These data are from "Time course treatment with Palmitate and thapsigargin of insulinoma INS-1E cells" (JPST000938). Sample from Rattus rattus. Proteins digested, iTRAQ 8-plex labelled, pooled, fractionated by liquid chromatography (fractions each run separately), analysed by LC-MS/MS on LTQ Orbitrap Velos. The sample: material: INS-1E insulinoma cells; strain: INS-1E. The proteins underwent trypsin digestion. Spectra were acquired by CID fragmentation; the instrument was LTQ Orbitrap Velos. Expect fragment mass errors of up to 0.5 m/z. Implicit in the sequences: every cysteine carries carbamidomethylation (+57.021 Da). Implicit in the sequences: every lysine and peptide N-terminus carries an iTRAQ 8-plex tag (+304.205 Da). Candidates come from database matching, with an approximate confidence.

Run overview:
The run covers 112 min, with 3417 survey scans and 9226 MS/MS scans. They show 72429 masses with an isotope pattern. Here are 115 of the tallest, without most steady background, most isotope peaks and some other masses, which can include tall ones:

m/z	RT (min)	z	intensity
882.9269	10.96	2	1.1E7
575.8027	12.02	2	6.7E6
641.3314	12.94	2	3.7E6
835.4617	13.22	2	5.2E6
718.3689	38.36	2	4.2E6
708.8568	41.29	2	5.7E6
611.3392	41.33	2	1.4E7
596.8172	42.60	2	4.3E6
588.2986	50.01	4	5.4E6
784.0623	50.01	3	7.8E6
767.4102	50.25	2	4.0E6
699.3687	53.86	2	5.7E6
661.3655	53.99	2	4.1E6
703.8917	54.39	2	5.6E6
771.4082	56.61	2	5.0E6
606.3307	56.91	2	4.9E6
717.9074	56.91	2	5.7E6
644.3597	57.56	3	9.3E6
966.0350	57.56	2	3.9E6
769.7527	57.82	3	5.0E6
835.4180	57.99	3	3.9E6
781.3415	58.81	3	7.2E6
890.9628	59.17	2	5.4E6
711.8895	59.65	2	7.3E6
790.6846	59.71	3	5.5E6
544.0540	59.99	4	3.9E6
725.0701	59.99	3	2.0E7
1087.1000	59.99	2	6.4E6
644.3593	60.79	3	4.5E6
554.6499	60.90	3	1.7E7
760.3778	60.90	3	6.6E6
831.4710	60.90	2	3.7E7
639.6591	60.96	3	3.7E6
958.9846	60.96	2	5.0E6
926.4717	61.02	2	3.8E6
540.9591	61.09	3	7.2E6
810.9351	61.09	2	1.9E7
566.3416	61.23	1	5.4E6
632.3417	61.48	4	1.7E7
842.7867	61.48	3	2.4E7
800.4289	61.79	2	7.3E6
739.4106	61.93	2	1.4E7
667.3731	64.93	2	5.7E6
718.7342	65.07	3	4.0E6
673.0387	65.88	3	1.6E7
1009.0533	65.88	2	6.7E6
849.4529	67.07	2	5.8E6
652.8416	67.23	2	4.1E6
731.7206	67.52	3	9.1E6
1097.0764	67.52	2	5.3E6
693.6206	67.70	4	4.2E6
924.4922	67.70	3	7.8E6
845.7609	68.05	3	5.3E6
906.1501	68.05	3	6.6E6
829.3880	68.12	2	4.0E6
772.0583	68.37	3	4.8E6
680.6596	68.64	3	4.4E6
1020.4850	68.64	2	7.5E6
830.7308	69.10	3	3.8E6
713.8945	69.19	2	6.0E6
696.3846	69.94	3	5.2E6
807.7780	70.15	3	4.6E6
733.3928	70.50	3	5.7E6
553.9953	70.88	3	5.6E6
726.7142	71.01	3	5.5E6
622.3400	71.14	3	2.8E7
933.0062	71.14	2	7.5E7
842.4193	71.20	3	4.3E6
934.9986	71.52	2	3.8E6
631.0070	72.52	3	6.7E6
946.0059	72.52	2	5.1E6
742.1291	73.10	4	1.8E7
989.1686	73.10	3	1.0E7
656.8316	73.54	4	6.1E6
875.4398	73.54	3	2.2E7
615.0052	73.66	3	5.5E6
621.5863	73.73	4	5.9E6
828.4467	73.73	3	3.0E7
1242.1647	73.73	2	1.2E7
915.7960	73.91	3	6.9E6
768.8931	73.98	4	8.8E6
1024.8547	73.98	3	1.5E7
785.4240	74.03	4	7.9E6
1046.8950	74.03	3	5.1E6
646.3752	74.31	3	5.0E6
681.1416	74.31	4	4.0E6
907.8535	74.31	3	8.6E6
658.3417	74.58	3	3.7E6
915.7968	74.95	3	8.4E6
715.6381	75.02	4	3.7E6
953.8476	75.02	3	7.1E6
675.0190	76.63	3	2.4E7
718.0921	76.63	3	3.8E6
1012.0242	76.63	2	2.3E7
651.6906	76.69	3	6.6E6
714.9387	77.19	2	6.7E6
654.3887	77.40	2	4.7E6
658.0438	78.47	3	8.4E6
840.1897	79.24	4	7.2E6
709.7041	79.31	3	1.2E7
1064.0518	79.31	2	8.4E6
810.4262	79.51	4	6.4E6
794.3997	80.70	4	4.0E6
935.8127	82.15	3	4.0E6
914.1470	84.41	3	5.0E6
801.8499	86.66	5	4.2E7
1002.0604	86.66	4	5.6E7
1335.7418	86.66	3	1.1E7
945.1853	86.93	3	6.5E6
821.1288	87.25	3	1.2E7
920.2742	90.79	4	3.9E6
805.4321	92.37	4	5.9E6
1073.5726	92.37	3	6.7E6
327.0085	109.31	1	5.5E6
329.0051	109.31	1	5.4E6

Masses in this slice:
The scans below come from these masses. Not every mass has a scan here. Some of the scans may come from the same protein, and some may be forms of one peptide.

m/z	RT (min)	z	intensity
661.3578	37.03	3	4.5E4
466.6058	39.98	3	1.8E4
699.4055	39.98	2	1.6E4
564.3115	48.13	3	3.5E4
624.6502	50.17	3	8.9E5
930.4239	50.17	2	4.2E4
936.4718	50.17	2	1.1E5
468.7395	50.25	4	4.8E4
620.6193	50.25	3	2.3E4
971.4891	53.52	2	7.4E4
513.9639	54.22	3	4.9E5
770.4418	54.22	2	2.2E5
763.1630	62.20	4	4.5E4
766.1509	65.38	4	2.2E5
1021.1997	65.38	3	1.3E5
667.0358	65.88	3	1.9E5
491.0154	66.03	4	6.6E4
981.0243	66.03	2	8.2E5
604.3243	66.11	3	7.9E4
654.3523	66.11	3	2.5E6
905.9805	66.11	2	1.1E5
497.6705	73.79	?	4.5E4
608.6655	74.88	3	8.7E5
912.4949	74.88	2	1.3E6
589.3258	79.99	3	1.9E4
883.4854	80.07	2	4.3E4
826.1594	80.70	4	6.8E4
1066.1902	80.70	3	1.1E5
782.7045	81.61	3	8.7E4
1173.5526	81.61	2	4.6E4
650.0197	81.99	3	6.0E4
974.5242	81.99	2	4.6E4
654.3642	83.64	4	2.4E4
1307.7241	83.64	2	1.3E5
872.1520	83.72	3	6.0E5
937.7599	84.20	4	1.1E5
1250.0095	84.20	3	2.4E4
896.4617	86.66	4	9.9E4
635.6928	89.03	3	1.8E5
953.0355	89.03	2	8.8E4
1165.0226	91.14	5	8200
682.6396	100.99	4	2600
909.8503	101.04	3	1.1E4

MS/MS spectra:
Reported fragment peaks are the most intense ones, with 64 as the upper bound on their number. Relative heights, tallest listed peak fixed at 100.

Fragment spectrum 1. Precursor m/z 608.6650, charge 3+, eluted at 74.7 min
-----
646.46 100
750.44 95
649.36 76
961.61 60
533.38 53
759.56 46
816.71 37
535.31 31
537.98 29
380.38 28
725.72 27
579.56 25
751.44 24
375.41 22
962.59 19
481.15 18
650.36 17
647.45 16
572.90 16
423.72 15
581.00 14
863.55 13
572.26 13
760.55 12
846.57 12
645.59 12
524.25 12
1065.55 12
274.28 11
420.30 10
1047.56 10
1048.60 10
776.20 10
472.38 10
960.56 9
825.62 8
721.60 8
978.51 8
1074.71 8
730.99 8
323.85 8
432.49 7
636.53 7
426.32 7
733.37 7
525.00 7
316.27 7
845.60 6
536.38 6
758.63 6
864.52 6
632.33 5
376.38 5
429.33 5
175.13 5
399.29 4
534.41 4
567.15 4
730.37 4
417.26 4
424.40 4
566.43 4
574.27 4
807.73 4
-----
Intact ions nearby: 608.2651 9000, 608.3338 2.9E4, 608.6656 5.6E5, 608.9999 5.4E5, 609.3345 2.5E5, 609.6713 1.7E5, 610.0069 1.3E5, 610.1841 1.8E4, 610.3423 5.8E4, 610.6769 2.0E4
Best hit: DILLSDLTNCTVR - confident, 99%
Protein: Tubulin-specific chaperone C (Tbcc, M0R7S2, Rattus norvegicus)
Labelled peaks: {"175.13": "y(1)", "274.28": "y(2)", "375.41": "y(3)", "376.38": "y(3) iso1", "380.38": "b(4)^2+", "420.30": "b(1)", "432.49": "y(7)^2+", "472.38": "b(6)-18^2+", "524.25": "y(9)-18^2+", "533.38": "b(2) or y(9)^2+", "535.31": "y(4)", "536.38": "y(4) iso1", "537.98": "b(7)^2+", "579.56": "b(8)-18^2+", "581.00": "y(10)-18^2+", "632.33": "y(5)-17", "636.53": "b(9)-18^2+", "645.59": "b(9)^2+", "646.46": "b(3) or y(11)^2+", "649.36": "y(5)", "650.36": "y(5) iso1", "725.72": "b(10)^2+", "733.37": "y(6)-17", "750.44": "y(6)", "751.44": "y(6) iso1", "759.56": "b(4)", "760.55": "b(4) iso1", "776.20": "b(11)^2+", "816.71": "b(12)-18^2+", "825.62": "b(12)^2+", "846.57": "b(5)", "863.55": "y(7)", "864.52": "y(7) iso1", "961.61": "b(6)", "962.59": "b(6) iso1", "978.51": "y(8)", "1047.56": "y(9)-18", "1065.55": "y(9)", "1074.71": "b(7)"}

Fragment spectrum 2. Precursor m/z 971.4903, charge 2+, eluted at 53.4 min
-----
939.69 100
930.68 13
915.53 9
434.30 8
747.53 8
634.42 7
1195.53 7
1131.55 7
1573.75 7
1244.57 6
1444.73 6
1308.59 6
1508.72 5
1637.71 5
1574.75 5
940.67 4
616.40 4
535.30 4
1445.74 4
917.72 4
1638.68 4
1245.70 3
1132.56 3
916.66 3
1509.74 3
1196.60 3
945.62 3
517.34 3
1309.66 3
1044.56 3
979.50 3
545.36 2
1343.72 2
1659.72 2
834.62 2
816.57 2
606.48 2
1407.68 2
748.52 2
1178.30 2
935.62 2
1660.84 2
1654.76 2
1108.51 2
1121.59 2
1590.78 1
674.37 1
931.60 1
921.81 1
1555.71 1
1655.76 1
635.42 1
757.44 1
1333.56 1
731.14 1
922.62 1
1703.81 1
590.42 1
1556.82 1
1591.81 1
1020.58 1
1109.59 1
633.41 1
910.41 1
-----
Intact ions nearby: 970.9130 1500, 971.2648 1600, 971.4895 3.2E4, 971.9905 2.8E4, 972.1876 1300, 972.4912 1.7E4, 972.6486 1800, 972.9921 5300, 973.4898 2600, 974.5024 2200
Best hit: ETVLSEGTM[Oxidation]EQELR - confident, 99%
Protein: Dedicator of cytokinesis 6 (Dock6, A0A8I6ANH8, Rattus norvegicus)
Labelled peaks: {"434.30": "b(1)", "517.34": "b(2)-18", "535.30": "b(2)", "545.36": "y(4)", "616.40": "b(3)-18", "634.42": "b(3)", "635.42": "b(3) iso1", "674.37": "y(5)", "747.53": "b(4)", "748.52": "b(4) iso1", "816.57": "b(5)-18", "834.62": "b(5)", "945.62": "b(6)-18", "979.50": "y(8)", "1020.58": "b(7)", "1121.59": "b(8)", "1195.53": "y(10)", "1196.60": "y(10) iso1", "1308.59": "y(11)", "1309.66": "y(11) iso1", "1637.71": "b(12)-17", "1638.68": "b(12)-17 iso1", "1654.76": "b(12)", "1655.76": "b(12) iso1"}

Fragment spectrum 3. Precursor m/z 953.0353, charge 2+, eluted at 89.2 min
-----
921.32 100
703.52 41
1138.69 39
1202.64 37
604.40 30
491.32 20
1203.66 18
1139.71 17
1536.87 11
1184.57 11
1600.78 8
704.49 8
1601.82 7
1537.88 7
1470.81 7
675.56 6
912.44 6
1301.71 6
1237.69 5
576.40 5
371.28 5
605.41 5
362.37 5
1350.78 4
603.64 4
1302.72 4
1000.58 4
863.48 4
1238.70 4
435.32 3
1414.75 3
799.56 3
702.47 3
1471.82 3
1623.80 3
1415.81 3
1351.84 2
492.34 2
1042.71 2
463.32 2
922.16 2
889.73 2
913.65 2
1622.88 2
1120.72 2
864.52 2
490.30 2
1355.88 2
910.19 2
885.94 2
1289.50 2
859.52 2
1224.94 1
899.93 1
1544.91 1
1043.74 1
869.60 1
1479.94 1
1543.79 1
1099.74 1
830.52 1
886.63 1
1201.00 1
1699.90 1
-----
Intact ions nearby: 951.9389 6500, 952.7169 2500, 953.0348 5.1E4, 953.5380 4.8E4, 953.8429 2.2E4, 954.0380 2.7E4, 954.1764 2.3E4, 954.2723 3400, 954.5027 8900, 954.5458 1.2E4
Best hit: GELVPLETVLDM[Oxidation]LR - confident, 99%
Protein: Adenylate kinase isoenzyme 1 (Ak1, P39069, Rattus norvegicus)
Labelled peaks: {"362.37": "b(1)", "435.32": "y(3)", "463.32": "a(2)", "491.32": "b(2)", "492.34": "b(2) iso1", "576.40": "a(3)", "604.40": "b(3)", "605.41": "b(3) iso1", "675.56": "a(4)", "703.52": "b(4)", "704.49": "b(4) iso1", "863.48": "y(7)", "864.52": "y(7) iso1", "1042.71": "b(7)", "1043.74": "b(7) iso1", "1184.57": "y(10)-18", "1202.64": "y(10)", "1203.66": "y(10) iso1", "1301.71": "y(11)", "1302.72": "y(11) iso1", "1355.88": "b(10)", "1414.75": "y(12)", "1415.81": "y(12) iso1", "1470.81": "b(11)", "1471.82": "b(11) iso1", "1600.78": "b(12)-17", "1601.82": "b(12)-17 iso1"}

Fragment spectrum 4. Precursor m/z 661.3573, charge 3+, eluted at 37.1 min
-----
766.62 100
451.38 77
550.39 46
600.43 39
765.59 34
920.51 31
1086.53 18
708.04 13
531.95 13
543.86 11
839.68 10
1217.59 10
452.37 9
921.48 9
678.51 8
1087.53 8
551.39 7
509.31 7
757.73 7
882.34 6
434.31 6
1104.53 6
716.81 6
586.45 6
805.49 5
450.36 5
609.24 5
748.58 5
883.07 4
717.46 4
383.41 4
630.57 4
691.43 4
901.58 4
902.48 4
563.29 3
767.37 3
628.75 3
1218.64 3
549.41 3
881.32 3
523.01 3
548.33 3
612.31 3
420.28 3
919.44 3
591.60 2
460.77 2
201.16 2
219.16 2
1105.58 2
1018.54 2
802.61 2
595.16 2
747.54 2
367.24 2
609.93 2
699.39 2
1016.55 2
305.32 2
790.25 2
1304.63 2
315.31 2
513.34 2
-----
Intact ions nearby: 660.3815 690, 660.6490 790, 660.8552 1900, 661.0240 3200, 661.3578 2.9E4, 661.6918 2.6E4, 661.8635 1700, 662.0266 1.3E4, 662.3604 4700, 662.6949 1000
Best hit: EEQNDPSISQVK - confident, 99%
Protein: Similar to expressed sequence AW413625 (Predicted) (Fam111a, A6I0E1, Rattus norvegicus)
Labelled peaks: {"383.41": "y(4)^2+", "451.38": "y(1)", "452.37": "y(1) iso1", "509.31": "b(6)^2+", "531.95": "y(7)^2+", "543.86": "b(7)-18^2+", "550.39": "y(2)", "551.39": "y(2) iso1", "563.29": "b(2)", "600.43": "b(8)-18^2+", "678.51": "y(3)", "691.43": "b(3)", "708.04": "b(10)-18^2+", "747.54": "y(4)-18", "748.58": "y(4)-17", "765.59": "y(4)", "766.62": "b(11)^2+", "805.49": "b(4)", "920.51": "b(5)", "921.48": "b(5) iso1", "1086.53": "b(7)-18", "1087.53": "b(7)-18 iso1", "1104.53": "b(7)", "1105.58": "b(7) iso1", "1217.59": "b(8)", "1218.64": "b(8) iso1", "1304.63": "b(9)"}

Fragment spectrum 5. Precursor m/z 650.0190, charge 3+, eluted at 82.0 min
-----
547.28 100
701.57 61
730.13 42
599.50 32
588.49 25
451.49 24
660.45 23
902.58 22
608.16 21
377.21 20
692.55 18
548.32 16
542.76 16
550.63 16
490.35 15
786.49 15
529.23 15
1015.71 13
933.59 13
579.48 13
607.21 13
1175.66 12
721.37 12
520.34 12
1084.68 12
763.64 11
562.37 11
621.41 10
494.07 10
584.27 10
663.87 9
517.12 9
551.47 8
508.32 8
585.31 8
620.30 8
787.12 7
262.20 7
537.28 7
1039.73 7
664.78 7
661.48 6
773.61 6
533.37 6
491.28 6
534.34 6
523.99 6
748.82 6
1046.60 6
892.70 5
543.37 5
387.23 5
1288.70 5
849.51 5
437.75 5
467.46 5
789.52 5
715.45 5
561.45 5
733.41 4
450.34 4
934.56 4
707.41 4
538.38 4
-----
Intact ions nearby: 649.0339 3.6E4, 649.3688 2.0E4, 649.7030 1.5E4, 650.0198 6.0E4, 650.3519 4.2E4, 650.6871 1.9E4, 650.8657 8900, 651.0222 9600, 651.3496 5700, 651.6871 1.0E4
Best hit: SQPDGILCILGIDSR - confident, 99%
Protein: Dynein axonemal assembly factor 9 (Dnaaf9, A0ABK0LQG3, Rattus norvegicus)
Labelled peaks: {"262.20": "y(2)", "377.21": "y(3)", "387.23": "y(7)^2+", "467.46": "y(8)^2+", "490.35": "y(4)", "491.28": "y(4) iso1", "508.32": "b(7)^2+", "520.34": "b(2)", "523.99": "y(9)^2+", "547.28": "y(5)", "548.32": "y(5) iso1", "579.48": "b(8)-18^2+", "588.49": "b(8)^2+", "599.50": "b(3)-18", "660.45": "y(6)", "661.48": "y(6) iso1", "692.55": "b(10)-18^2+", "701.57": "b(10)^2+", "730.13": "b(11)^2+", "773.61": "y(7)", "786.49": "b(12)^2+", "789.52": "b(5)", "902.58": "b(6)", "933.59": "y(8)", "934.56": "y(8) iso1", "1015.71": "b(7)", "1046.60": "y(9)", "1175.66": "b(8)", "1288.70": "b(9)"}

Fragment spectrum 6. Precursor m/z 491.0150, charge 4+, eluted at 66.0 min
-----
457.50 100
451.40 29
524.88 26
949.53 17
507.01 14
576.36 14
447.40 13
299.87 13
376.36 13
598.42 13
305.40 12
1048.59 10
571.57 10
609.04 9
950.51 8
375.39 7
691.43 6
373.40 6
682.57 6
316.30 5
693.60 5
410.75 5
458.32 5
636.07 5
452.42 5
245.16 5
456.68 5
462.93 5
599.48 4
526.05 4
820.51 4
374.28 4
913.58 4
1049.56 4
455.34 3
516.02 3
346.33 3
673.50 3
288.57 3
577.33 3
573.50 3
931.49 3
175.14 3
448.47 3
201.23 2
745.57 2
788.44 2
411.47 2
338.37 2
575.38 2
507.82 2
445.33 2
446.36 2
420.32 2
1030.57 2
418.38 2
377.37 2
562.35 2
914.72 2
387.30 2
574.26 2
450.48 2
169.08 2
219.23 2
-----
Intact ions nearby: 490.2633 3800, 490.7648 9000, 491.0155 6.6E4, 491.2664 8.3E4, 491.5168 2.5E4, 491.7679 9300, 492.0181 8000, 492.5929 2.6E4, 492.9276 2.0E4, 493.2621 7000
Best hit: AAEDEEVPAFFK - confident, 99%
Protein: Dihydropyrimidinase-related protein 2 (Dpysl2, A0A8I6ANE0, Rattus norvegicus)
Labelled peaks: {"299.87": "y(2)^2+", "373.40": "y(3)^2+", "376.36": "b(1)", "377.37": "b(1) iso1", "447.40": "b(2)", "448.47": "b(2) iso1", "451.40": "y(1)", "452.42": "y(1) iso1", "457.50": "y(5)^2+", "507.01": "y(6)^2+", "524.88": "b(7)^2+", "571.57": "y(7)^2+", "573.50": "b(8)^2+", "576.36": "b(3)", "577.33": "b(3) iso1", "598.42": "y(2)", "599.48": "y(2) iso1", "609.04": "b(9)^2+", "636.07": "y(8)^2+", "682.57": "b(10)^2+", "691.43": "b(4)", "693.60": "y(9)^2+", "745.57": "y(3)", "820.51": "b(5)", "913.58": "y(5)", "914.72": "y(5) iso1", "931.49": "b(6)-18", "949.53": "b(6)", "950.51": "b(6) iso1", "1048.59": "b(7)", "1049.56": "b(7) iso1"}

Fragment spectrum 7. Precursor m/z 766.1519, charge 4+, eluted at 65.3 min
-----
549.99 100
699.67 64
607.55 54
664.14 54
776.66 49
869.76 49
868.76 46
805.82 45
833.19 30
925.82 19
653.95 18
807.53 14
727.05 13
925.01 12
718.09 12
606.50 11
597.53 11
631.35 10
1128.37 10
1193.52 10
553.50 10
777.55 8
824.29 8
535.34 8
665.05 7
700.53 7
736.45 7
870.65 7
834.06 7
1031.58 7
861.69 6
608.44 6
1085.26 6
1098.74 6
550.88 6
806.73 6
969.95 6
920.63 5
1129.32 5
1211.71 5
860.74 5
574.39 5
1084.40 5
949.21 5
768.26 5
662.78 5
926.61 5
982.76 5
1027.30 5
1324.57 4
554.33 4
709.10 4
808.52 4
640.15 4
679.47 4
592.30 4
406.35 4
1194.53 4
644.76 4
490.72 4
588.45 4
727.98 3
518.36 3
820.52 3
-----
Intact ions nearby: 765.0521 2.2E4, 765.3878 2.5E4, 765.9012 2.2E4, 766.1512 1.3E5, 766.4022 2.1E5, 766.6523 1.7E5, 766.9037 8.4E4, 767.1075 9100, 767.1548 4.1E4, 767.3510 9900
Best hit: TEGSGASDDSLQVLALDPSKYGSR - confident, 99%
Protein: ADNP homeobox 2 (Adnp2, A0ABK0LN30, Rattus norvegicus)
Labelled peaks: {"406.35": "b(1)", "535.34": "b(2)", "549.99": "y(7)^2+", "592.30": "b(3)", "606.50": "b(10)^2+", "607.55": "y(8)^2+", "664.14": "y(9)^2+", "679.47": "b(4)", "699.67": "y(10)^2+", "727.05": "b(12)^2+", "736.45": "b(5)", "776.66": "b(13)^2+", "805.82": "y(12)^2+", "807.53": "b(6)", "808.52": "b(6) iso1", "833.19": "b(14)^2+", "868.76": "b(15)^2+", "869.76": "y(13)^2+", "925.01": "b(16)^2+", "925.82": "y(14)^2+", "1027.30": "y(16)^2+", "1098.74": "y(7)", "1128.37": "y(18)^2+", "1193.52": "b(10)-18", "1194.53": "b(10)-18 iso1", "1211.71": "b(10)", "1324.57": "b(11)"}

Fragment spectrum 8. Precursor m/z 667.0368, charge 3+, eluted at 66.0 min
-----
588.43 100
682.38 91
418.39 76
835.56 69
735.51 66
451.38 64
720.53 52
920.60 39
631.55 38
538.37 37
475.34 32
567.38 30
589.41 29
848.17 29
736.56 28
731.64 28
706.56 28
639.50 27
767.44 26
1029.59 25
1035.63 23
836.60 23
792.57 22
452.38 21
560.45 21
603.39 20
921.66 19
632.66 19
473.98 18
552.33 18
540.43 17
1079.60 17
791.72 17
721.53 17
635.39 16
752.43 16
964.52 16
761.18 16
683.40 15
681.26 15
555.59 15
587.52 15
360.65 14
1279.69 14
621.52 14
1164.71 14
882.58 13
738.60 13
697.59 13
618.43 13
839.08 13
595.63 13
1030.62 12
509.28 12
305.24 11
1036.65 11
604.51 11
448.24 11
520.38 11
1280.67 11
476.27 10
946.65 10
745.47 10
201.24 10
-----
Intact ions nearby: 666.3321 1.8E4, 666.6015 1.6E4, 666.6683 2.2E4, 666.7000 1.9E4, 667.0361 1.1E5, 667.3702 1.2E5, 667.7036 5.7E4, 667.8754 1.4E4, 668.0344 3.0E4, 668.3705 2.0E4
Best hit: TPGTM[Oxidation]GVAEISPSK - confident, 99%
Protein: Adhesion G protein-coupled receptor G4 (Adgrg4, A0ABK0LVV3, Rattus norvegicus)
Labelled peaks: {"418.39": "y(5)^2+", "451.38": "y(1)", "452.38": "y(1) iso1", "475.34": "a(2)", "509.28": "b(8)-18^2+ or y(7)-18^2+", "520.38": "y(2)-18", "538.37": "y(2)", "560.45": "b(3)", "587.52": "y(9)-18^2+", "618.43": "y(3)-17", "635.39": "y(3)", "639.50": "b(10)^2+", "720.53": "y(11)^2+", "731.64": "b(12)^2+", "835.56": "y(5)", "836.60": "y(5) iso1", "964.52": "b(7) or y(6)", "1035.63": "y(7) or b(8)", "1164.71": "b(9)"}

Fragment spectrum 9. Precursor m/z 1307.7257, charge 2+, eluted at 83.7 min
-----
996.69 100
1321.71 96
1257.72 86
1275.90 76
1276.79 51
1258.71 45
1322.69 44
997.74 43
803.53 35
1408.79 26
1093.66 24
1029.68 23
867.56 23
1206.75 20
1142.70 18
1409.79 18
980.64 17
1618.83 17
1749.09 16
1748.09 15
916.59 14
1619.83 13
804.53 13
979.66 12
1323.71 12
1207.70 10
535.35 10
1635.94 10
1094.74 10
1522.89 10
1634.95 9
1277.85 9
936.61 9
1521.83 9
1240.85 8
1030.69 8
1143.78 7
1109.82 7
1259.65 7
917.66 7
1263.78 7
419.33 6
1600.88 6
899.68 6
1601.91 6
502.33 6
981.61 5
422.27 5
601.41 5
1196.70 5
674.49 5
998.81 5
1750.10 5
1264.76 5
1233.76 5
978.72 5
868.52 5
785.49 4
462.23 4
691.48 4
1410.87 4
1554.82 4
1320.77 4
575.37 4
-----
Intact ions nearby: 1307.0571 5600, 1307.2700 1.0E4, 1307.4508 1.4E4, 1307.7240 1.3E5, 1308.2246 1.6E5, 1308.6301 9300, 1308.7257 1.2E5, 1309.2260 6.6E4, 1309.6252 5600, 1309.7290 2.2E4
Best hit: NM[Oxidation]VSDLLIDPSLPPQVISSLR - confident, 99%
Protein: cGMP-inhibited 3',5'-cyclic phosphodiesterase 3B (Pde3b, Q63085, Rattus norvegicus)
Labelled peaks: {"419.33": "b(1)", "462.23": "y(4)", "575.37": "y(5)", "674.49": "y(6)", "785.49": "y(7)-17", "867.56": "b(5)", "868.52": "b(5) iso1", "899.68": "y(8)", "978.72": "y(9)-18", "979.66": "y(9)-17", "980.64": "b(6)", "981.61": "b(6) iso1", "996.69": "y(9)", "997.74": "y(9) iso1", "1093.66": "b(7)", "1094.74": "b(7) iso1", "1109.82": "y(10)", "1196.70": "y(11)", "1206.75": "b(8)", "1207.70": "b(8) iso1", "1321.71": "b(9)", "1322.69": "b(9) iso1", "1408.79": "y(13)", "1409.79": "y(13) iso1", "1521.83": "y(14)", "1522.89": "y(14) iso1", "1600.88": "b(12)-18", "1618.83": "b(12)", "1619.83": "b(12) iso1", "1634.95": "y(15)", "1635.94": "y(15) iso1", "1748.09": "y(16)", "1749.09": "y(16) iso1"}

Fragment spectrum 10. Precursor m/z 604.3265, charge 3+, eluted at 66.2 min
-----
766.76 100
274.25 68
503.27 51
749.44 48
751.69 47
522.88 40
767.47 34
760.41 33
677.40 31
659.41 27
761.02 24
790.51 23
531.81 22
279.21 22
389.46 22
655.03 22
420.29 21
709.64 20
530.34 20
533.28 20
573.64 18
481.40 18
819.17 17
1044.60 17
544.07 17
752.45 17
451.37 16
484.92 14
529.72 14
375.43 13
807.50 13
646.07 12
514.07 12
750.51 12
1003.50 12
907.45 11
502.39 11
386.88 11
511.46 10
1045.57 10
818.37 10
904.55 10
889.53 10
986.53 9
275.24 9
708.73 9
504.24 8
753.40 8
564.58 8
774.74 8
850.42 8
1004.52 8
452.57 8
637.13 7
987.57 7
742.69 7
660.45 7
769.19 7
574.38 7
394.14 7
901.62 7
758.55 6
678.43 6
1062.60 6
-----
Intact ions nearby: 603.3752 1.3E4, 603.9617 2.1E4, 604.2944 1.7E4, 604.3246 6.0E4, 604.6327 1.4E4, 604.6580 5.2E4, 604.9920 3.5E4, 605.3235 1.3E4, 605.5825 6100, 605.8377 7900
Best hit: DLGSLNGTFVNDVR - confident, 99%
Protein: Centrosomal protein 170 (Cep170, A0A0G2K315, Rattus norvegicus)
Labelled peaks: {"274.25": "y(2)", "375.43": "y(6)^2+", "420.29": "b(1)", "481.40": "b(7)^2+", "503.27": "y(4)", "504.24": "y(4) iso1", "511.46": "y(9)^2+", "522.88": "b(8)-18^2+", "531.81": "b(8)^2+", "533.28": "b(2)", "646.07": "b(10)-18^2+", "655.03": "b(10)^2+", "659.41": "b(4)-18", "660.45": "b(4)-18 iso1", "677.40": "b(4)", "678.43": "b(4) iso1", "749.44": "y(6)", "750.51": "y(6) iso1", "760.41": "b(12)-18^2+", "790.51": "b(5)", "819.17": "b(13)^2+", "850.42": "y(7)", "889.53": "y(8)-18", "904.55": "b(6)", "907.45": "y(8)", "1003.50": "y(9)-18", "1044.60": "b(8)-18", "1045.57": "b(8)-18 iso1", "1062.60": "b(8)"}

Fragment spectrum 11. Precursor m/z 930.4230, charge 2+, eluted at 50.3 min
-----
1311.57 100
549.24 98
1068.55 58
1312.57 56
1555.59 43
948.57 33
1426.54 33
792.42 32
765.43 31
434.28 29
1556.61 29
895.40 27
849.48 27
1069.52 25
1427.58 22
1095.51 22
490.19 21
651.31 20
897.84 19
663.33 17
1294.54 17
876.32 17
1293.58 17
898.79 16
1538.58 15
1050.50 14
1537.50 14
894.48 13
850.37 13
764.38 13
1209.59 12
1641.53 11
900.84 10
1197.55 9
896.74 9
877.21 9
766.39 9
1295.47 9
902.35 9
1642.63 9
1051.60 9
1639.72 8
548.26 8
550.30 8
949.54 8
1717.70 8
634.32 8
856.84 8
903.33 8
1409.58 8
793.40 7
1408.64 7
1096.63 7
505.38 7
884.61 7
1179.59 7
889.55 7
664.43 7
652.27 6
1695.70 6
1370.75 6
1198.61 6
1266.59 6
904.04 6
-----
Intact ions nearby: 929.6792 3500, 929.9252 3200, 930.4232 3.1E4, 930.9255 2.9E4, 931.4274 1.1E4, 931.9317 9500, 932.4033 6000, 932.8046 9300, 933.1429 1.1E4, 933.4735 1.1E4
Best hit: EDNEGVFNGSW[Dioxidation]GGR - fairly confident, 85%
Protein: Alpha-aminoadipic semialdehyde dehydrogenase (Aldh7a1, Q64057, Rattus norvegicus)
Labelled peaks: {"434.28": "b(1)", "490.19": "y(4)-17", "549.24": "b(2)", "550.30": "b(2) iso1", "634.32": "y(6)-17", "651.31": "y(6)", "652.27": "y(6) iso1", "663.33": "b(3)", "664.43": "b(3) iso1", "764.38": "a(4)", "765.43": "y(7)", "766.39": "y(7) iso1", "792.42": "b(4)", "793.40": "b(4) iso1", "849.48": "b(5)", "850.37": "b(5) iso1", "894.48": "y(8)-18", "895.40": "y(8)-17", "948.57": "b(6)", "949.54": "b(6) iso1", "1050.50": "y(10)-18", "1051.60": "y(10)-18 iso1", "1068.55": "y(10)", "1069.52": "y(10) iso1", "1095.51": "b(7)", "1096.63": "b(7) iso1", "1179.59": "y(11)-18", "1197.55": "y(11)", "1198.61": "y(11) iso1", "1209.59": "b(8)", "1266.59": "b(9)", "1293.58": "y(12)-18", "1294.54": "y(12)-17", "1295.47": "y(12)-17 iso1", "1311.57": "y(12)", "1312.57": "y(12) iso1", "1408.64": "y(13)-18", "1409.58": "y(13)-17", "1426.54": "y(13)", "1427.58": "y(13) iso1"}

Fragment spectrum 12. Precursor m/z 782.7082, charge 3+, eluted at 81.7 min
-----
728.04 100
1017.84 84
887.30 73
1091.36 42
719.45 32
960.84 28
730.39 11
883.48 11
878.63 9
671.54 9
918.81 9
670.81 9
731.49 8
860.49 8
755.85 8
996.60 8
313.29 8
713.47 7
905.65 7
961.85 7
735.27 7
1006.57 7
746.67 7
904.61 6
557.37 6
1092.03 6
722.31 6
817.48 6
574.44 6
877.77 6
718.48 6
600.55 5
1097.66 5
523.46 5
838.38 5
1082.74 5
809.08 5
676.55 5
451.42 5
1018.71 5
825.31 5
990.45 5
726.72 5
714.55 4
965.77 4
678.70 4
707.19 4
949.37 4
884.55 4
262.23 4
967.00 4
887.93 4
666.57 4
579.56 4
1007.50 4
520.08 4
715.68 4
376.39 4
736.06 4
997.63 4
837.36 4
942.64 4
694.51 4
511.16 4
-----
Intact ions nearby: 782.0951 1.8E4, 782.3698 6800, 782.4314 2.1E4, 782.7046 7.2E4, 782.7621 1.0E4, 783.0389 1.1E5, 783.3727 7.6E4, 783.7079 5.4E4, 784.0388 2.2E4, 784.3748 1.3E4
Best hit: AGTM[Oxidation]SDLTNEEFRFNFF - fairly confident, 90%
Protein: Similar to human chromosome 8 open reading frame 33 (C7h8orf33, D3ZDG0, Rattus norvegicus)
Labelled peaks: {"313.29": "y(2)", "376.39": "b(1)", "557.37": "y(4)-17", "574.44": "y(4)", "670.81": "b(10)^2+", "730.39": "y(5)", "860.49": "y(6)-17", "883.48": "b(6)", "884.55": "b(6) iso1", "887.30": "b(13)^2+", "960.84": "b(14)^2+", "996.60": "b(7)", "997.63": "b(7) iso1", "1006.57": "y(7)", "1007.50": "y(7) iso1", "1017.84": "b(15)^2+", "1091.36": "b(16)^2+", "1097.66": "b(8)"}

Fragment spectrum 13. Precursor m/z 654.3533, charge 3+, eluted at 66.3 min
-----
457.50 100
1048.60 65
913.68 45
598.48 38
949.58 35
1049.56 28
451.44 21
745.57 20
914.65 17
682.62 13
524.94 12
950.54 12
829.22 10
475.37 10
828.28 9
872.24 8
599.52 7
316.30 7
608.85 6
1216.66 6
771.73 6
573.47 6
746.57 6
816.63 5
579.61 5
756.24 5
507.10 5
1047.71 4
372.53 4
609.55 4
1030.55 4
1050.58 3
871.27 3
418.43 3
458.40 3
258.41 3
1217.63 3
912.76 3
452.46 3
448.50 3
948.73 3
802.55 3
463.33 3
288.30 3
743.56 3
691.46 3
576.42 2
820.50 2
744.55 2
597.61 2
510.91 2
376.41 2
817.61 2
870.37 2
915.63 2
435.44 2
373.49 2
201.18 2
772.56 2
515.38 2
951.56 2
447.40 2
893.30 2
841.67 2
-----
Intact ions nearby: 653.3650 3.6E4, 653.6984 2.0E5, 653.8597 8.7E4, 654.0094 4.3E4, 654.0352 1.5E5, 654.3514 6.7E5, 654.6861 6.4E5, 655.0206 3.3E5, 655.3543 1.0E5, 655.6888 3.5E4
Same neutral mass as scan 6, at another charge and at about the same time. The peaks in common include that scan's b(9)^2+, b(10)^2+, y(1), y(2), y(3), y(5), y(5)^2+ and y(6)^2+.
Best hit: AAEDEEVPAFFK - confident, 99%
Protein: Dihydropyrimidinase-related protein 2 (Dpysl2, A0A8I6ANE0, Rattus norvegicus)
Labelled peaks: {"376.41": "b(1)", "447.40": "b(2)", "451.44": "y(1)", "452.46": "y(1) iso1", "457.50": "y(5)^2+", "475.37": "b(6)^2+", "507.10": "y(6)^2+", "524.94": "b(7)^2+", "573.47": "b(8)^2+", "576.42": "b(3)", "598.48": "y(2)", "599.52": "y(2) iso1", "608.85": "b(9)^2+", "682.62": "b(10)^2+", "691.46": "b(4)", "745.57": "y(3)", "746.57": "y(3) iso1", "802.55": "b(5)-18", "816.63": "y(4)", "817.61": "y(4) iso1", "820.50": "b(5)", "913.68": "y(5)", "914.65": "y(5) iso1", "949.58": "b(6)", "950.54": "b(6) iso1", "1048.60": "b(7)", "1049.56": "b(7) iso1", "1216.66": "b(9)", "1217.63": "b(9) iso1"}

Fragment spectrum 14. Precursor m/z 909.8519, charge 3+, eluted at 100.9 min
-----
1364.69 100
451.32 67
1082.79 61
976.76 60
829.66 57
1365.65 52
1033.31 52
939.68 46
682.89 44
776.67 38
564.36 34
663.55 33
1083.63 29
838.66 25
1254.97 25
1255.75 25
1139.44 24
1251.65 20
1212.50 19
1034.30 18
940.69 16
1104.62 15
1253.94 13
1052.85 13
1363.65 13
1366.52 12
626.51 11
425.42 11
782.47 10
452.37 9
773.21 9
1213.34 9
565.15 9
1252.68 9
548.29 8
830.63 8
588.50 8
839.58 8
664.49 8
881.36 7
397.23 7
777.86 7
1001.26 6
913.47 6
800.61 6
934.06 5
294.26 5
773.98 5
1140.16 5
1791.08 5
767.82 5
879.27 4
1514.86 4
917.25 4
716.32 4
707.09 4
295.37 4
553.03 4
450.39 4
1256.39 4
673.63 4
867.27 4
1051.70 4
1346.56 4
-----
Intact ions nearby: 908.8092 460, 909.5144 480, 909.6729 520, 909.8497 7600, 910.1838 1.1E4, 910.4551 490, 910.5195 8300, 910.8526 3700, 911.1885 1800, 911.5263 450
Best hit: NEPASADDFLPTLIYIVLK - confident, 99%
Protein: RAB guanine nucleotide exchange factor 1 (Rabgef1, A0A8I6ABA8, Rattus norvegicus)
Labelled peaks: {"451.32": "y(1)", "452.37": "y(1) iso1", "548.29": "b(2)", "564.36": "y(2)", "626.51": "b(9)^2+", "663.55": "y(3)", "664.49": "y(3) iso1", "673.63": "y(9)-18^2+", "682.89": "b(10)^2+ or y(9)^2+", "716.32": "b(4)", "773.21": "b(12)-18^2+", "776.67": "y(4)", "777.86": "y(4) iso1", "829.66": "b(13)-18^2+", "838.66": "b(13)^2+", "939.68": "y(5)", "940.69": "y(5) iso1", "976.76": "b(15)^2+", "1033.31": "b(16)^2+", "1052.85": "y(6)", "1082.79": "b(17)^2+", "1104.62": "b(8)", "1139.44": "b(18)^2+", "1251.65": "b(9)", "1252.68": "b(9) iso1", "1346.56": "b(10)-18", "1364.69": "b(10)", "1365.65": "b(10) iso1"}

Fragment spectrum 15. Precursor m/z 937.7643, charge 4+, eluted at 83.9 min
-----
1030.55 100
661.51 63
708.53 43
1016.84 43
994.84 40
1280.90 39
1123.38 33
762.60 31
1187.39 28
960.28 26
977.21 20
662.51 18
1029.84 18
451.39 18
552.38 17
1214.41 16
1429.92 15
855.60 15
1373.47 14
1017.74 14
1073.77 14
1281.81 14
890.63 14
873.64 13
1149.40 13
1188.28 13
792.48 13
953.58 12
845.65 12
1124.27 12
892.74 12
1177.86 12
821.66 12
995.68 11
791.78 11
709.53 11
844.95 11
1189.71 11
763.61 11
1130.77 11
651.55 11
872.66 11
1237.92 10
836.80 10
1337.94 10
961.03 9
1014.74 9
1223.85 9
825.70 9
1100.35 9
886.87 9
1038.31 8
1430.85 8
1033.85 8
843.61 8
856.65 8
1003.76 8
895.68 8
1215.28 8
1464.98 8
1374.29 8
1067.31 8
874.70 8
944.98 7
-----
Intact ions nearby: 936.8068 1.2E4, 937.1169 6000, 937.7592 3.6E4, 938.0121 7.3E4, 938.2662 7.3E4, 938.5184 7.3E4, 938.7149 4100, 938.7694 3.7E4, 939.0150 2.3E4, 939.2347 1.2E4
Best hit: QALEEAATADRDITEINNLTAEAIQTPLK - fairly confident, 90%
Protein: Borealin (Cdca8, Q6AXW0, Rattus norvegicus)
Labelled peaks: {"451.39": "y(1)", "661.51": "y(3)", "662.51": "y(3) iso1", "762.60": "y(4)", "763.61": "y(4) iso1", "844.95": "b(13)^2+", "873.64": "y(5)-17", "874.70": "y(5)-17 iso1", "890.63": "y(5)", "895.68": "b(14)^2+", "960.28": "b(15)^2+", "1003.76": "y(6)", "1016.84": "b(16)^2+", "1030.55": "y(16)^2+", "1073.77": "b(17)^2+", "1130.77": "b(18)^2+", "1187.39": "b(19)^2+", "1189.71": "b(9)", "1237.92": "b(20)^2+", "1337.94": "b(22)^2+", "1373.47": "b(23)^2+", "1429.92": "b(24)^2+"}

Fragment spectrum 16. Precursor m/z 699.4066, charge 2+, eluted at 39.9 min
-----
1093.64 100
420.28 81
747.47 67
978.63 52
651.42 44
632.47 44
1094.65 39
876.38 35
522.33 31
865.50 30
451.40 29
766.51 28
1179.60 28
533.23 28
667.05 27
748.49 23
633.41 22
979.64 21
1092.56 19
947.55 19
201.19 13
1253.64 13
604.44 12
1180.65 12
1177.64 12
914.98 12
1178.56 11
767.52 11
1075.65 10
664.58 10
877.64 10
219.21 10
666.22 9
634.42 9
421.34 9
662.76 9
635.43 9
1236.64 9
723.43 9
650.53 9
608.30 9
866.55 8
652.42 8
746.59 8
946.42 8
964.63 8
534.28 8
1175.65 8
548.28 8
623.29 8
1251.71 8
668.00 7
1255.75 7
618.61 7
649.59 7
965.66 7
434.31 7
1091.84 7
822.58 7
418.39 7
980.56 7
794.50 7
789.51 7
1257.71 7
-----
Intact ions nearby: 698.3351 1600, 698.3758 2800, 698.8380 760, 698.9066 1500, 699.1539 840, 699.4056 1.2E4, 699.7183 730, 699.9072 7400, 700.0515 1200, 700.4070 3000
Best hit: DLVDEAK - confident, 99%
Protein: Kelch-like protein 12 (Klhl12, Q8R2H4, Rattus norvegicus) (or a close relative)
Labelled peaks: {"420.28": "b(1)", "421.34": "b(1) iso1", "434.31": "y(1)-17", "451.40": "y(1)", "522.33": "y(2)", "533.23": "b(2)", "534.28": "b(2) iso1", "604.44": "a(3)", "632.47": "b(3)", "651.42": "y(3)", "652.42": "y(3) iso1", "747.47": "b(4)", "766.51": "y(4)", "767.52": "y(4) iso1", "865.50": "y(5)", "866.55": "y(5) iso1", "876.38": "b(5)", "947.55": "b(6)", "978.63": "y(6)", "979.64": "y(6) iso1"}

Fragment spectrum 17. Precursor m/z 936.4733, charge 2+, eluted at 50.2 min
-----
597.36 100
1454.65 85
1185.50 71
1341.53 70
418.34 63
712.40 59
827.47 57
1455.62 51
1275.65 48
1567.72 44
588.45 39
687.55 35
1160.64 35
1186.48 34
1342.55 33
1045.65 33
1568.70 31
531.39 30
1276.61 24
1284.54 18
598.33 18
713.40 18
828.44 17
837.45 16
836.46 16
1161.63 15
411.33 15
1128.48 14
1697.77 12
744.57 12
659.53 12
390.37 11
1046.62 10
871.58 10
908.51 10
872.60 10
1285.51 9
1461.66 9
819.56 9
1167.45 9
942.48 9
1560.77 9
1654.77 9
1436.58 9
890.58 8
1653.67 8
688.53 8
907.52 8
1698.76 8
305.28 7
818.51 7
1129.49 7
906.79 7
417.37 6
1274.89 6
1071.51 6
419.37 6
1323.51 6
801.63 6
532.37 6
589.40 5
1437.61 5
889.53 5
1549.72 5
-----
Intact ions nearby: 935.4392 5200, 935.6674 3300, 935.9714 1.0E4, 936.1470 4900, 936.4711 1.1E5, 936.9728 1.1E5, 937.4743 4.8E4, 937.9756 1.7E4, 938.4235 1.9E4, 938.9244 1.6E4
Best hit: ILGVGGEDDDGEVHR - confident, 99%
Protein: Tumor protein p53-inducible protein 11 (Tp53i11, B3DMA0, Rattus norvegicus)
Labelled peaks: {"390.37": "a(1)", "411.33": "y(3)", "418.34": "b(1)", "419.37": "b(1) iso1", "531.39": "b(2)", "532.37": "b(2) iso1", "588.45": "b(3)", "589.40": "b(3) iso1", "597.36": "y(5)", "598.33": "y(5) iso1", "659.53": "a(4)", "687.55": "b(4)", "688.53": "b(4) iso1", "712.40": "y(6)", "713.40": "y(6) iso1", "744.57": "b(5)", "801.63": "b(6)", "827.47": "y(7)", "828.44": "y(7) iso1", "942.48": "y(8)", "1045.65": "b(8)", "1046.62": "b(8) iso1", "1071.51": "y(9)", "1128.48": "y(10)", "1129.49": "y(10) iso1", "1160.64": "b(9)", "1161.63": "b(9) iso1", "1167.45": "y(11)-18", "1185.50": "y(11)", "1186.48": "y(11) iso1", "1275.65": "b(10)", "1276.61": "b(10) iso1", "1284.54": "y(12)", "1285.51": "y(12) iso1", "1323.51": "y(13)-18", "1341.53": "y(13)", "1342.55": "y(13) iso1", "1436.58": "y(14)-18", "1454.65": "y(14)", "1455.62": "y(14) iso1", "1461.66": "b(12)", "1560.77": "b(13)", "1697.77": "b(14)", "1698.76": "b(14) iso1"}

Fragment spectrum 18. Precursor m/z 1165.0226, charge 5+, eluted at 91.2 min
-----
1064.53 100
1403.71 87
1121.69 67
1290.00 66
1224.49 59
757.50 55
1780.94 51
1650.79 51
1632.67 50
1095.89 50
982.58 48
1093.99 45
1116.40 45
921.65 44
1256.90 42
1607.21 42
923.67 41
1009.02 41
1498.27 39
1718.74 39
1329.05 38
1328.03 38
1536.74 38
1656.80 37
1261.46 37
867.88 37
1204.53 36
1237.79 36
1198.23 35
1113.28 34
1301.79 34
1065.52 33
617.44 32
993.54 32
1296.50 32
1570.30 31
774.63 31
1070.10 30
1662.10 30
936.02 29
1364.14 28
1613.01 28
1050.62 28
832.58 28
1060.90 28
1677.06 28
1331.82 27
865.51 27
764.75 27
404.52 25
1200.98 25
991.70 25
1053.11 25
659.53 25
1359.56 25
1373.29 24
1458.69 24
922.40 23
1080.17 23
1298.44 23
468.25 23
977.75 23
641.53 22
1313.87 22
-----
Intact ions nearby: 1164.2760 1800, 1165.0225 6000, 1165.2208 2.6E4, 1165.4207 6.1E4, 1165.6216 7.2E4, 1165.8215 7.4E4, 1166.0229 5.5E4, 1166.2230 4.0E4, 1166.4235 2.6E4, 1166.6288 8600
Best hit: no peptide assigned

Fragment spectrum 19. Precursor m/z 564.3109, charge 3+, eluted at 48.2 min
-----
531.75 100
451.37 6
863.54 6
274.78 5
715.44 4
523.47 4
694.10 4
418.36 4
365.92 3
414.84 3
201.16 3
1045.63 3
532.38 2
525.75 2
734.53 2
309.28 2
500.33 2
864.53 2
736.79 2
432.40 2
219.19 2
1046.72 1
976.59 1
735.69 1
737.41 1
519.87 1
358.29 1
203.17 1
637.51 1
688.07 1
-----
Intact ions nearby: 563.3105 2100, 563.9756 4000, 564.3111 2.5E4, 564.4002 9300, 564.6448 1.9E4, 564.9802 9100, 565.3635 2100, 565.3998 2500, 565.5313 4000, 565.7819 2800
Best hit: unknown

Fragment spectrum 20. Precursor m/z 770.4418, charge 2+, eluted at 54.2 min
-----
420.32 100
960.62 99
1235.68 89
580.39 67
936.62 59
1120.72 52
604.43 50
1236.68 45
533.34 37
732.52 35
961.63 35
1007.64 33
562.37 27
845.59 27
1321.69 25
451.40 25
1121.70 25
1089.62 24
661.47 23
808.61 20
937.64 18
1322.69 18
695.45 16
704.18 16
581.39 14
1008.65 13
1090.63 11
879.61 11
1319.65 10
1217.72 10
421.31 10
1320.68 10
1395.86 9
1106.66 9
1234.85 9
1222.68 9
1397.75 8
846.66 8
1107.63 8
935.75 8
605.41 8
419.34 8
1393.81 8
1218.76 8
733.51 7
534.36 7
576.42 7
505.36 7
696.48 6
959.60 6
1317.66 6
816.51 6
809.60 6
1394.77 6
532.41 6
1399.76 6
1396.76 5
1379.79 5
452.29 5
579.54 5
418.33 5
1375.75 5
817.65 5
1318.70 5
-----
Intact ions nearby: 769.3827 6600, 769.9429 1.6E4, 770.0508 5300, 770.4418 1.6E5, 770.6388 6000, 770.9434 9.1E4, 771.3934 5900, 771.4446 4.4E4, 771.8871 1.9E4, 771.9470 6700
Best hit: DLAGALDEK - confident, 99%
Protein: Similar to ADP-ribosylation factor-like 10B (Predicted) (Arl8a, A6ICE2, Rattus norvegicus)
Labelled peaks: {"420.32": "b(1)", "421.31": "b(1) iso1", "451.40": "y(1)", "452.29": "y(1) iso1", "505.36": "a(2)", "533.34": "b(2)", "534.36": "b(2) iso1", "562.37": "y(2)-18", "576.42": "a(3)", "580.39": "y(2)", "581.39": "y(2) iso1", "604.43": "b(3)", "605.41": "b(3) iso1", "661.47": "b(4)", "695.45": "y(3)", "696.48": "y(3) iso1", "732.52": "b(5)", "733.51": "b(5) iso1", "808.61": "y(4)", "809.60": "y(4) iso1", "845.59": "b(6)", "846.66": "b(6) iso1", "879.61": "y(5)", "936.62": "y(6)", "937.64": "y(6) iso1", "960.62": "b(7)", "961.63": "b(7) iso1", "1007.64": "y(7)", "1008.65": "y(7) iso1", "1089.62": "b(8)", "1090.63": "b(8) iso1", "1120.72": "y(8)", "1121.70": "y(8) iso1"}

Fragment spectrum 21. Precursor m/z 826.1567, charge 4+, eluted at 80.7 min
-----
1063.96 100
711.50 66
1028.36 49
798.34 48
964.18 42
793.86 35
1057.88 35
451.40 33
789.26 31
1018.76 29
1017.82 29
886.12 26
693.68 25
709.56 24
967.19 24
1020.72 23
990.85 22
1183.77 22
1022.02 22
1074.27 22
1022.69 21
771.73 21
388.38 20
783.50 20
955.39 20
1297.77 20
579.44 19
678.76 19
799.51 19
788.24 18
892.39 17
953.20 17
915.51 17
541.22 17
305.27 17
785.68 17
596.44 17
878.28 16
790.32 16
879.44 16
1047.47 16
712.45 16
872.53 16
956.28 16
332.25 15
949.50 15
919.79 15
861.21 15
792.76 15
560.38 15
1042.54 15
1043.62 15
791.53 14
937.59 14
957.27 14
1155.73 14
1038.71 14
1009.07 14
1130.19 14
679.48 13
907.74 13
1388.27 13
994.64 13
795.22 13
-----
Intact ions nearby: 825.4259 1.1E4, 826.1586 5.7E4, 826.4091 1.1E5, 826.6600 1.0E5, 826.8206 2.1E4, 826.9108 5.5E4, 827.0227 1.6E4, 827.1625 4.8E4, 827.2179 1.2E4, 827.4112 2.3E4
Best hit: not identified

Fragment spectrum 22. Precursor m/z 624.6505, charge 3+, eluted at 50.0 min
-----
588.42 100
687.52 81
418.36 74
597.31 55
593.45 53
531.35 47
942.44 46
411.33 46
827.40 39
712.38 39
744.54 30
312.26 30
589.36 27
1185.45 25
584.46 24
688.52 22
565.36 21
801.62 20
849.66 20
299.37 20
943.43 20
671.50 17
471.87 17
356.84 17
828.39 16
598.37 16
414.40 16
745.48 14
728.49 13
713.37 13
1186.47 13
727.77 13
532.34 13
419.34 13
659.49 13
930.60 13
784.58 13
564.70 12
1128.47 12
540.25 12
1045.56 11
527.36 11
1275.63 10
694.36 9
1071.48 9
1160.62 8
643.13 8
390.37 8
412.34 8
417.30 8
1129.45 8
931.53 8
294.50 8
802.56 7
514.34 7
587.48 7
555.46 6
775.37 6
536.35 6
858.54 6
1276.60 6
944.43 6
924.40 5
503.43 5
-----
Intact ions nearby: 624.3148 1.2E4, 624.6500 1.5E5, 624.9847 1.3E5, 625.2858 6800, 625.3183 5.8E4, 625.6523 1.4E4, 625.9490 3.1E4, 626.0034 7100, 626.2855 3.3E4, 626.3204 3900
The same neutral mass as scan 17, at another charge and at about the same time. Shared peaks include that scan's y(3), y(5), y(6), y(7), y(8), y(9), y(10) and y(11).
Best hit: ILGVGGEDDDGEVHR - confident, 99%
Protein: Tumor protein p53-inducible protein 11 (Tp53i11, B3DMA0, Rattus norvegicus)
Labelled peaks: {"299.37": "y(5)^2+", "312.26": "y(2)", "356.84": "y(6)^2+", "390.37": "a(1)", "411.33": "y(3)", "412.34": "y(3) iso1", "414.40": "y(7)^2+", "418.36": "b(1)", "419.34": "b(1) iso1", "471.87": "y(8)^2+", "503.43": "a(2)", "527.36": "y(9)-18^2+", "531.35": "b(2)", "532.34": "b(2) iso1", "536.35": "y(9)^2+", "540.25": "y(4)", "564.70": "y(10)^2+", "584.46": "y(11)-18^2+", "588.42": "b(3)", "589.36": "b(3) iso1", "593.45": "y(11)^2+", "597.31": "y(5)", "598.37": "y(5) iso1", "643.13": "y(12)^2+", "659.49": "a(4)", "671.50": "y(13)^2+", "687.52": "b(4)", "688.52": "b(4) iso1", "694.36": "y(6)-18", "712.38": "y(6)", "713.37": "y(6) iso1", "727.77": "y(14)^2+", "744.54": "b(5)", "745.48": "b(5) iso1", "801.62": "b(6)", "802.56": "b(6) iso1", "827.40": "y(7)", "828.39": "y(7) iso1", "849.66": "b(14)^2+", "924.40": "y(8)-18", "930.60": "b(7)", "931.53": "b(7) iso1", "942.44": "y(8)", "943.43": "y(8) iso1", "1045.56": "b(8)", "1071.48": "y(9)", "1128.47": "y(10)", "1129.45": "y(10) iso1", "1160.62": "b(9)", "1185.45": "y(11)", "1186.47": "y(11) iso1", "1275.63": "b(10)", "1276.60": "b(10) iso1"}

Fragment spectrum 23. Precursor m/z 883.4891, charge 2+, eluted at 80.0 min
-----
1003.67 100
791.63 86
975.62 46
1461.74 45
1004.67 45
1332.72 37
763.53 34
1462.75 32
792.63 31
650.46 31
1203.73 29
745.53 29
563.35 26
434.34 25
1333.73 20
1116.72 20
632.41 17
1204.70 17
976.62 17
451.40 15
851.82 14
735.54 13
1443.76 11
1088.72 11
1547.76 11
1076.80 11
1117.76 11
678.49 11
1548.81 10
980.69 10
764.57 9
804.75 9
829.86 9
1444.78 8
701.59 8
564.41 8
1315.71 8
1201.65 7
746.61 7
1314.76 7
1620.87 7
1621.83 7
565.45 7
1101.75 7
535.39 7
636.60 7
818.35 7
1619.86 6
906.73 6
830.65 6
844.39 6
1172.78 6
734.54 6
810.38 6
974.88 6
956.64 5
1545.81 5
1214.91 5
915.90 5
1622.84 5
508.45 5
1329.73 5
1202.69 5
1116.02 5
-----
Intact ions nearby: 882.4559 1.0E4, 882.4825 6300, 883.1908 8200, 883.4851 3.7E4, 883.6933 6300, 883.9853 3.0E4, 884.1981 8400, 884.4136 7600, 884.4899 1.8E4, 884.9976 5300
Best hit: EESLPDLLQYVR - fairly confident, 90%
Protein: Kelch-like protein 12 (Klhl12, Q8R2H4, Rattus norvegicus)
Labelled peaks: {"434.34": "b(1)", "535.39": "a(2)", "563.35": "b(2)", "564.41": "b(2) iso1", "565.45": "y(4)", "632.41": "b(3)-18", "650.46": "b(3)", "678.49": "y(5)", "735.54": "a(4)", "745.53": "b(4)-18", "746.61": "b(4)-18 iso1", "763.53": "b(4)", "764.57": "b(4) iso1", "791.63": "y(6)", "792.63": "y(6) iso1", "906.73": "y(7)", "975.62": "b(6)", "976.62": "b(6) iso1", "1003.67": "y(8)", "1004.67": "y(8) iso1", "1088.72": "b(7)", "1116.72": "y(9)", "1117.76": "y(9) iso1", "1201.65": "b(8)", "1202.69": "b(8) iso1", "1203.73": "y(10)", "1204.70": "y(10) iso1", "1314.76": "y(11)-18", "1315.71": "y(11)-17", "1329.73": "b(9)", "1332.72": "y(11)", "1333.73": "y(11) iso1"}

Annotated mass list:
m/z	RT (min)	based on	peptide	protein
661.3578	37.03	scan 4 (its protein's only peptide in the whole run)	EEQNDPSISQVK	Fam111a (rests on one peptide)
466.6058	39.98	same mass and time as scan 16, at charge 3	DLVDEAK	Klhl12 (or a close relative)
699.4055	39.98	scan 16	DLVDEAK	Klhl12 (or a close relative)
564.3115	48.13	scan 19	unknown	-
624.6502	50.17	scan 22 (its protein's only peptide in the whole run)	ILGVGGEDDDGEVHR	Tp53i11 (rests on one peptide)
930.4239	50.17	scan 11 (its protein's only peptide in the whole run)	EDNEGVFNGSW[Dioxidation]GGR	Aldh7a1 (rests on one peptide)
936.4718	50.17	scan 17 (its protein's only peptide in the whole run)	ILGVGGEDDDGEVHR	Tp53i11 (rests on one peptide)
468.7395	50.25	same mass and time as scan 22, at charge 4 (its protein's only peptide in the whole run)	ILGVGGEDDDGEVHR	Tp53i11 (rests on one peptide)
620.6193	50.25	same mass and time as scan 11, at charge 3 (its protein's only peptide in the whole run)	EDNEGVFNGSW[Dioxidation]GGR	Aldh7a1 (rests on one peptide)
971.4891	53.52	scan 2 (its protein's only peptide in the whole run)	ETVLSEGTM[Oxidation]EQELR	Dock6 (rests on one peptide)
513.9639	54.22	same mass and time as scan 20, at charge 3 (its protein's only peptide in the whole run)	DLAGALDEK	Arl8a (rests on one peptide)
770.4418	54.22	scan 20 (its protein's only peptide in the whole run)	DLAGALDEK	Arl8a (rests on one peptide)
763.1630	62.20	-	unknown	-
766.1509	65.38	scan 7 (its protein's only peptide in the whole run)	TEGSGASDDSLQVLALDPSKYGSR	Adnp2 (rests on one peptide)
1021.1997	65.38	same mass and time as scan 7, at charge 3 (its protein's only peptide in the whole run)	TEGSGASDDSLQVLALDPSKYGSR	Adnp2 (rests on one peptide)
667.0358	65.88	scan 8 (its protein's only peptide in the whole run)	TPGTM[Oxidation]GVAEISPSK	Adgrg4 (rests on one peptide)
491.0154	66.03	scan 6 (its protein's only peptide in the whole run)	AAEDEEVPAFFK	Dpysl2 (rests on one peptide)
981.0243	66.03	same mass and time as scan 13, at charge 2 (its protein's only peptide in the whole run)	AAEDEEVPAFFK	Dpysl2 (rests on one peptide)
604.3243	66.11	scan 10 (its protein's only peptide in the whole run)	DLGSLNGTFVNDVR	Cep170 (rests on one peptide)
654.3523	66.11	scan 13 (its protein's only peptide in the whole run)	AAEDEEVPAFFK	Dpysl2 (rests on one peptide)
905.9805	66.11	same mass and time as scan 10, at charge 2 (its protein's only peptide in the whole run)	DLGSLNGTFVNDVR	Cep170 (rests on one peptide)
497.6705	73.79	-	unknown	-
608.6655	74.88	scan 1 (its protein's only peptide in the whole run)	DILLSDLTNCTVR	Tbcc (rests on one peptide)
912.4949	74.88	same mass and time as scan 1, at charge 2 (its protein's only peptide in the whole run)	DILLSDLTNCTVR	Tbcc (rests on one peptide)
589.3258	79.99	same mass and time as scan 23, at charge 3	EESLPDLLQYVR	Klhl12
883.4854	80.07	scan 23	EESLPDLLQYVR	Klhl12
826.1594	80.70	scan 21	unknown	-
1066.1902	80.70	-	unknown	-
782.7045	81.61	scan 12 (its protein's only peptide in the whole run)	AGTM[Oxidation]SDLTNEEFRFNFF	C7h8orf33 (rests on one peptide)
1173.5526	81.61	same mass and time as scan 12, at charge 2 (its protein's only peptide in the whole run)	AGTM[Oxidation]SDLTNEEFRFNFF	C7h8orf33 (rests on one peptide)
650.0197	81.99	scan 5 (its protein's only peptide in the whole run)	SQPDGILCILGIDSR	Dnaaf9 (rests on one peptide)
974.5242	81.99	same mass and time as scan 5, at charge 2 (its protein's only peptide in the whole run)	SQPDGILCILGIDSR	Dnaaf9 (rests on one peptide)
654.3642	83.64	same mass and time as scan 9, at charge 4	NM[Oxidation]VSDLLIDPSLPPQVISSLR	Pde3b
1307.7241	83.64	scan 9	NM[Oxidation]VSDLLIDPSLPPQVISSLR	Pde3b
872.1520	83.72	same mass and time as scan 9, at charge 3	NM[Oxidation]VSDLLIDPSLPPQVISSLR	Pde3b
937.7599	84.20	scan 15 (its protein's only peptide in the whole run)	QALEEAATADRDITEINNLTAEAIQTPLK	Cdca8 (rests on one peptide)
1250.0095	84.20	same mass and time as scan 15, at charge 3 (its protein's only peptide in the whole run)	QALEEAATADRDITEINNLTAEAIQTPLK	Cdca8 (rests on one peptide)
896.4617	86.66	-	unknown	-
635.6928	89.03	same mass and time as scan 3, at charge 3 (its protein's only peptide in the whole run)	GELVPLETVLDM[Oxidation]LR	Ak1 (rests on one peptide)
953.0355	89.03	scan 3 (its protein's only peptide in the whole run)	GELVPLETVLDM[Oxidation]LR	Ak1 (rests on one peptide)
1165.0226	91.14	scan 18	unknown	-
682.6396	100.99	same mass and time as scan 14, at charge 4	NEPASADDFLPTLIYIVLK	Rabgef1
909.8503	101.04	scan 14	NEPASADDFLPTLIYIVLK	Rabgef1

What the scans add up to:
- Scans 16 and 23: 2 peptides of Kelch-like protein 12 (Klhl12, Q8R2H4, Rattus norvegicus). These scans cover residues 212-223 and 250-256 of its 568 residues. 1 of the peptides could also come from a close relative.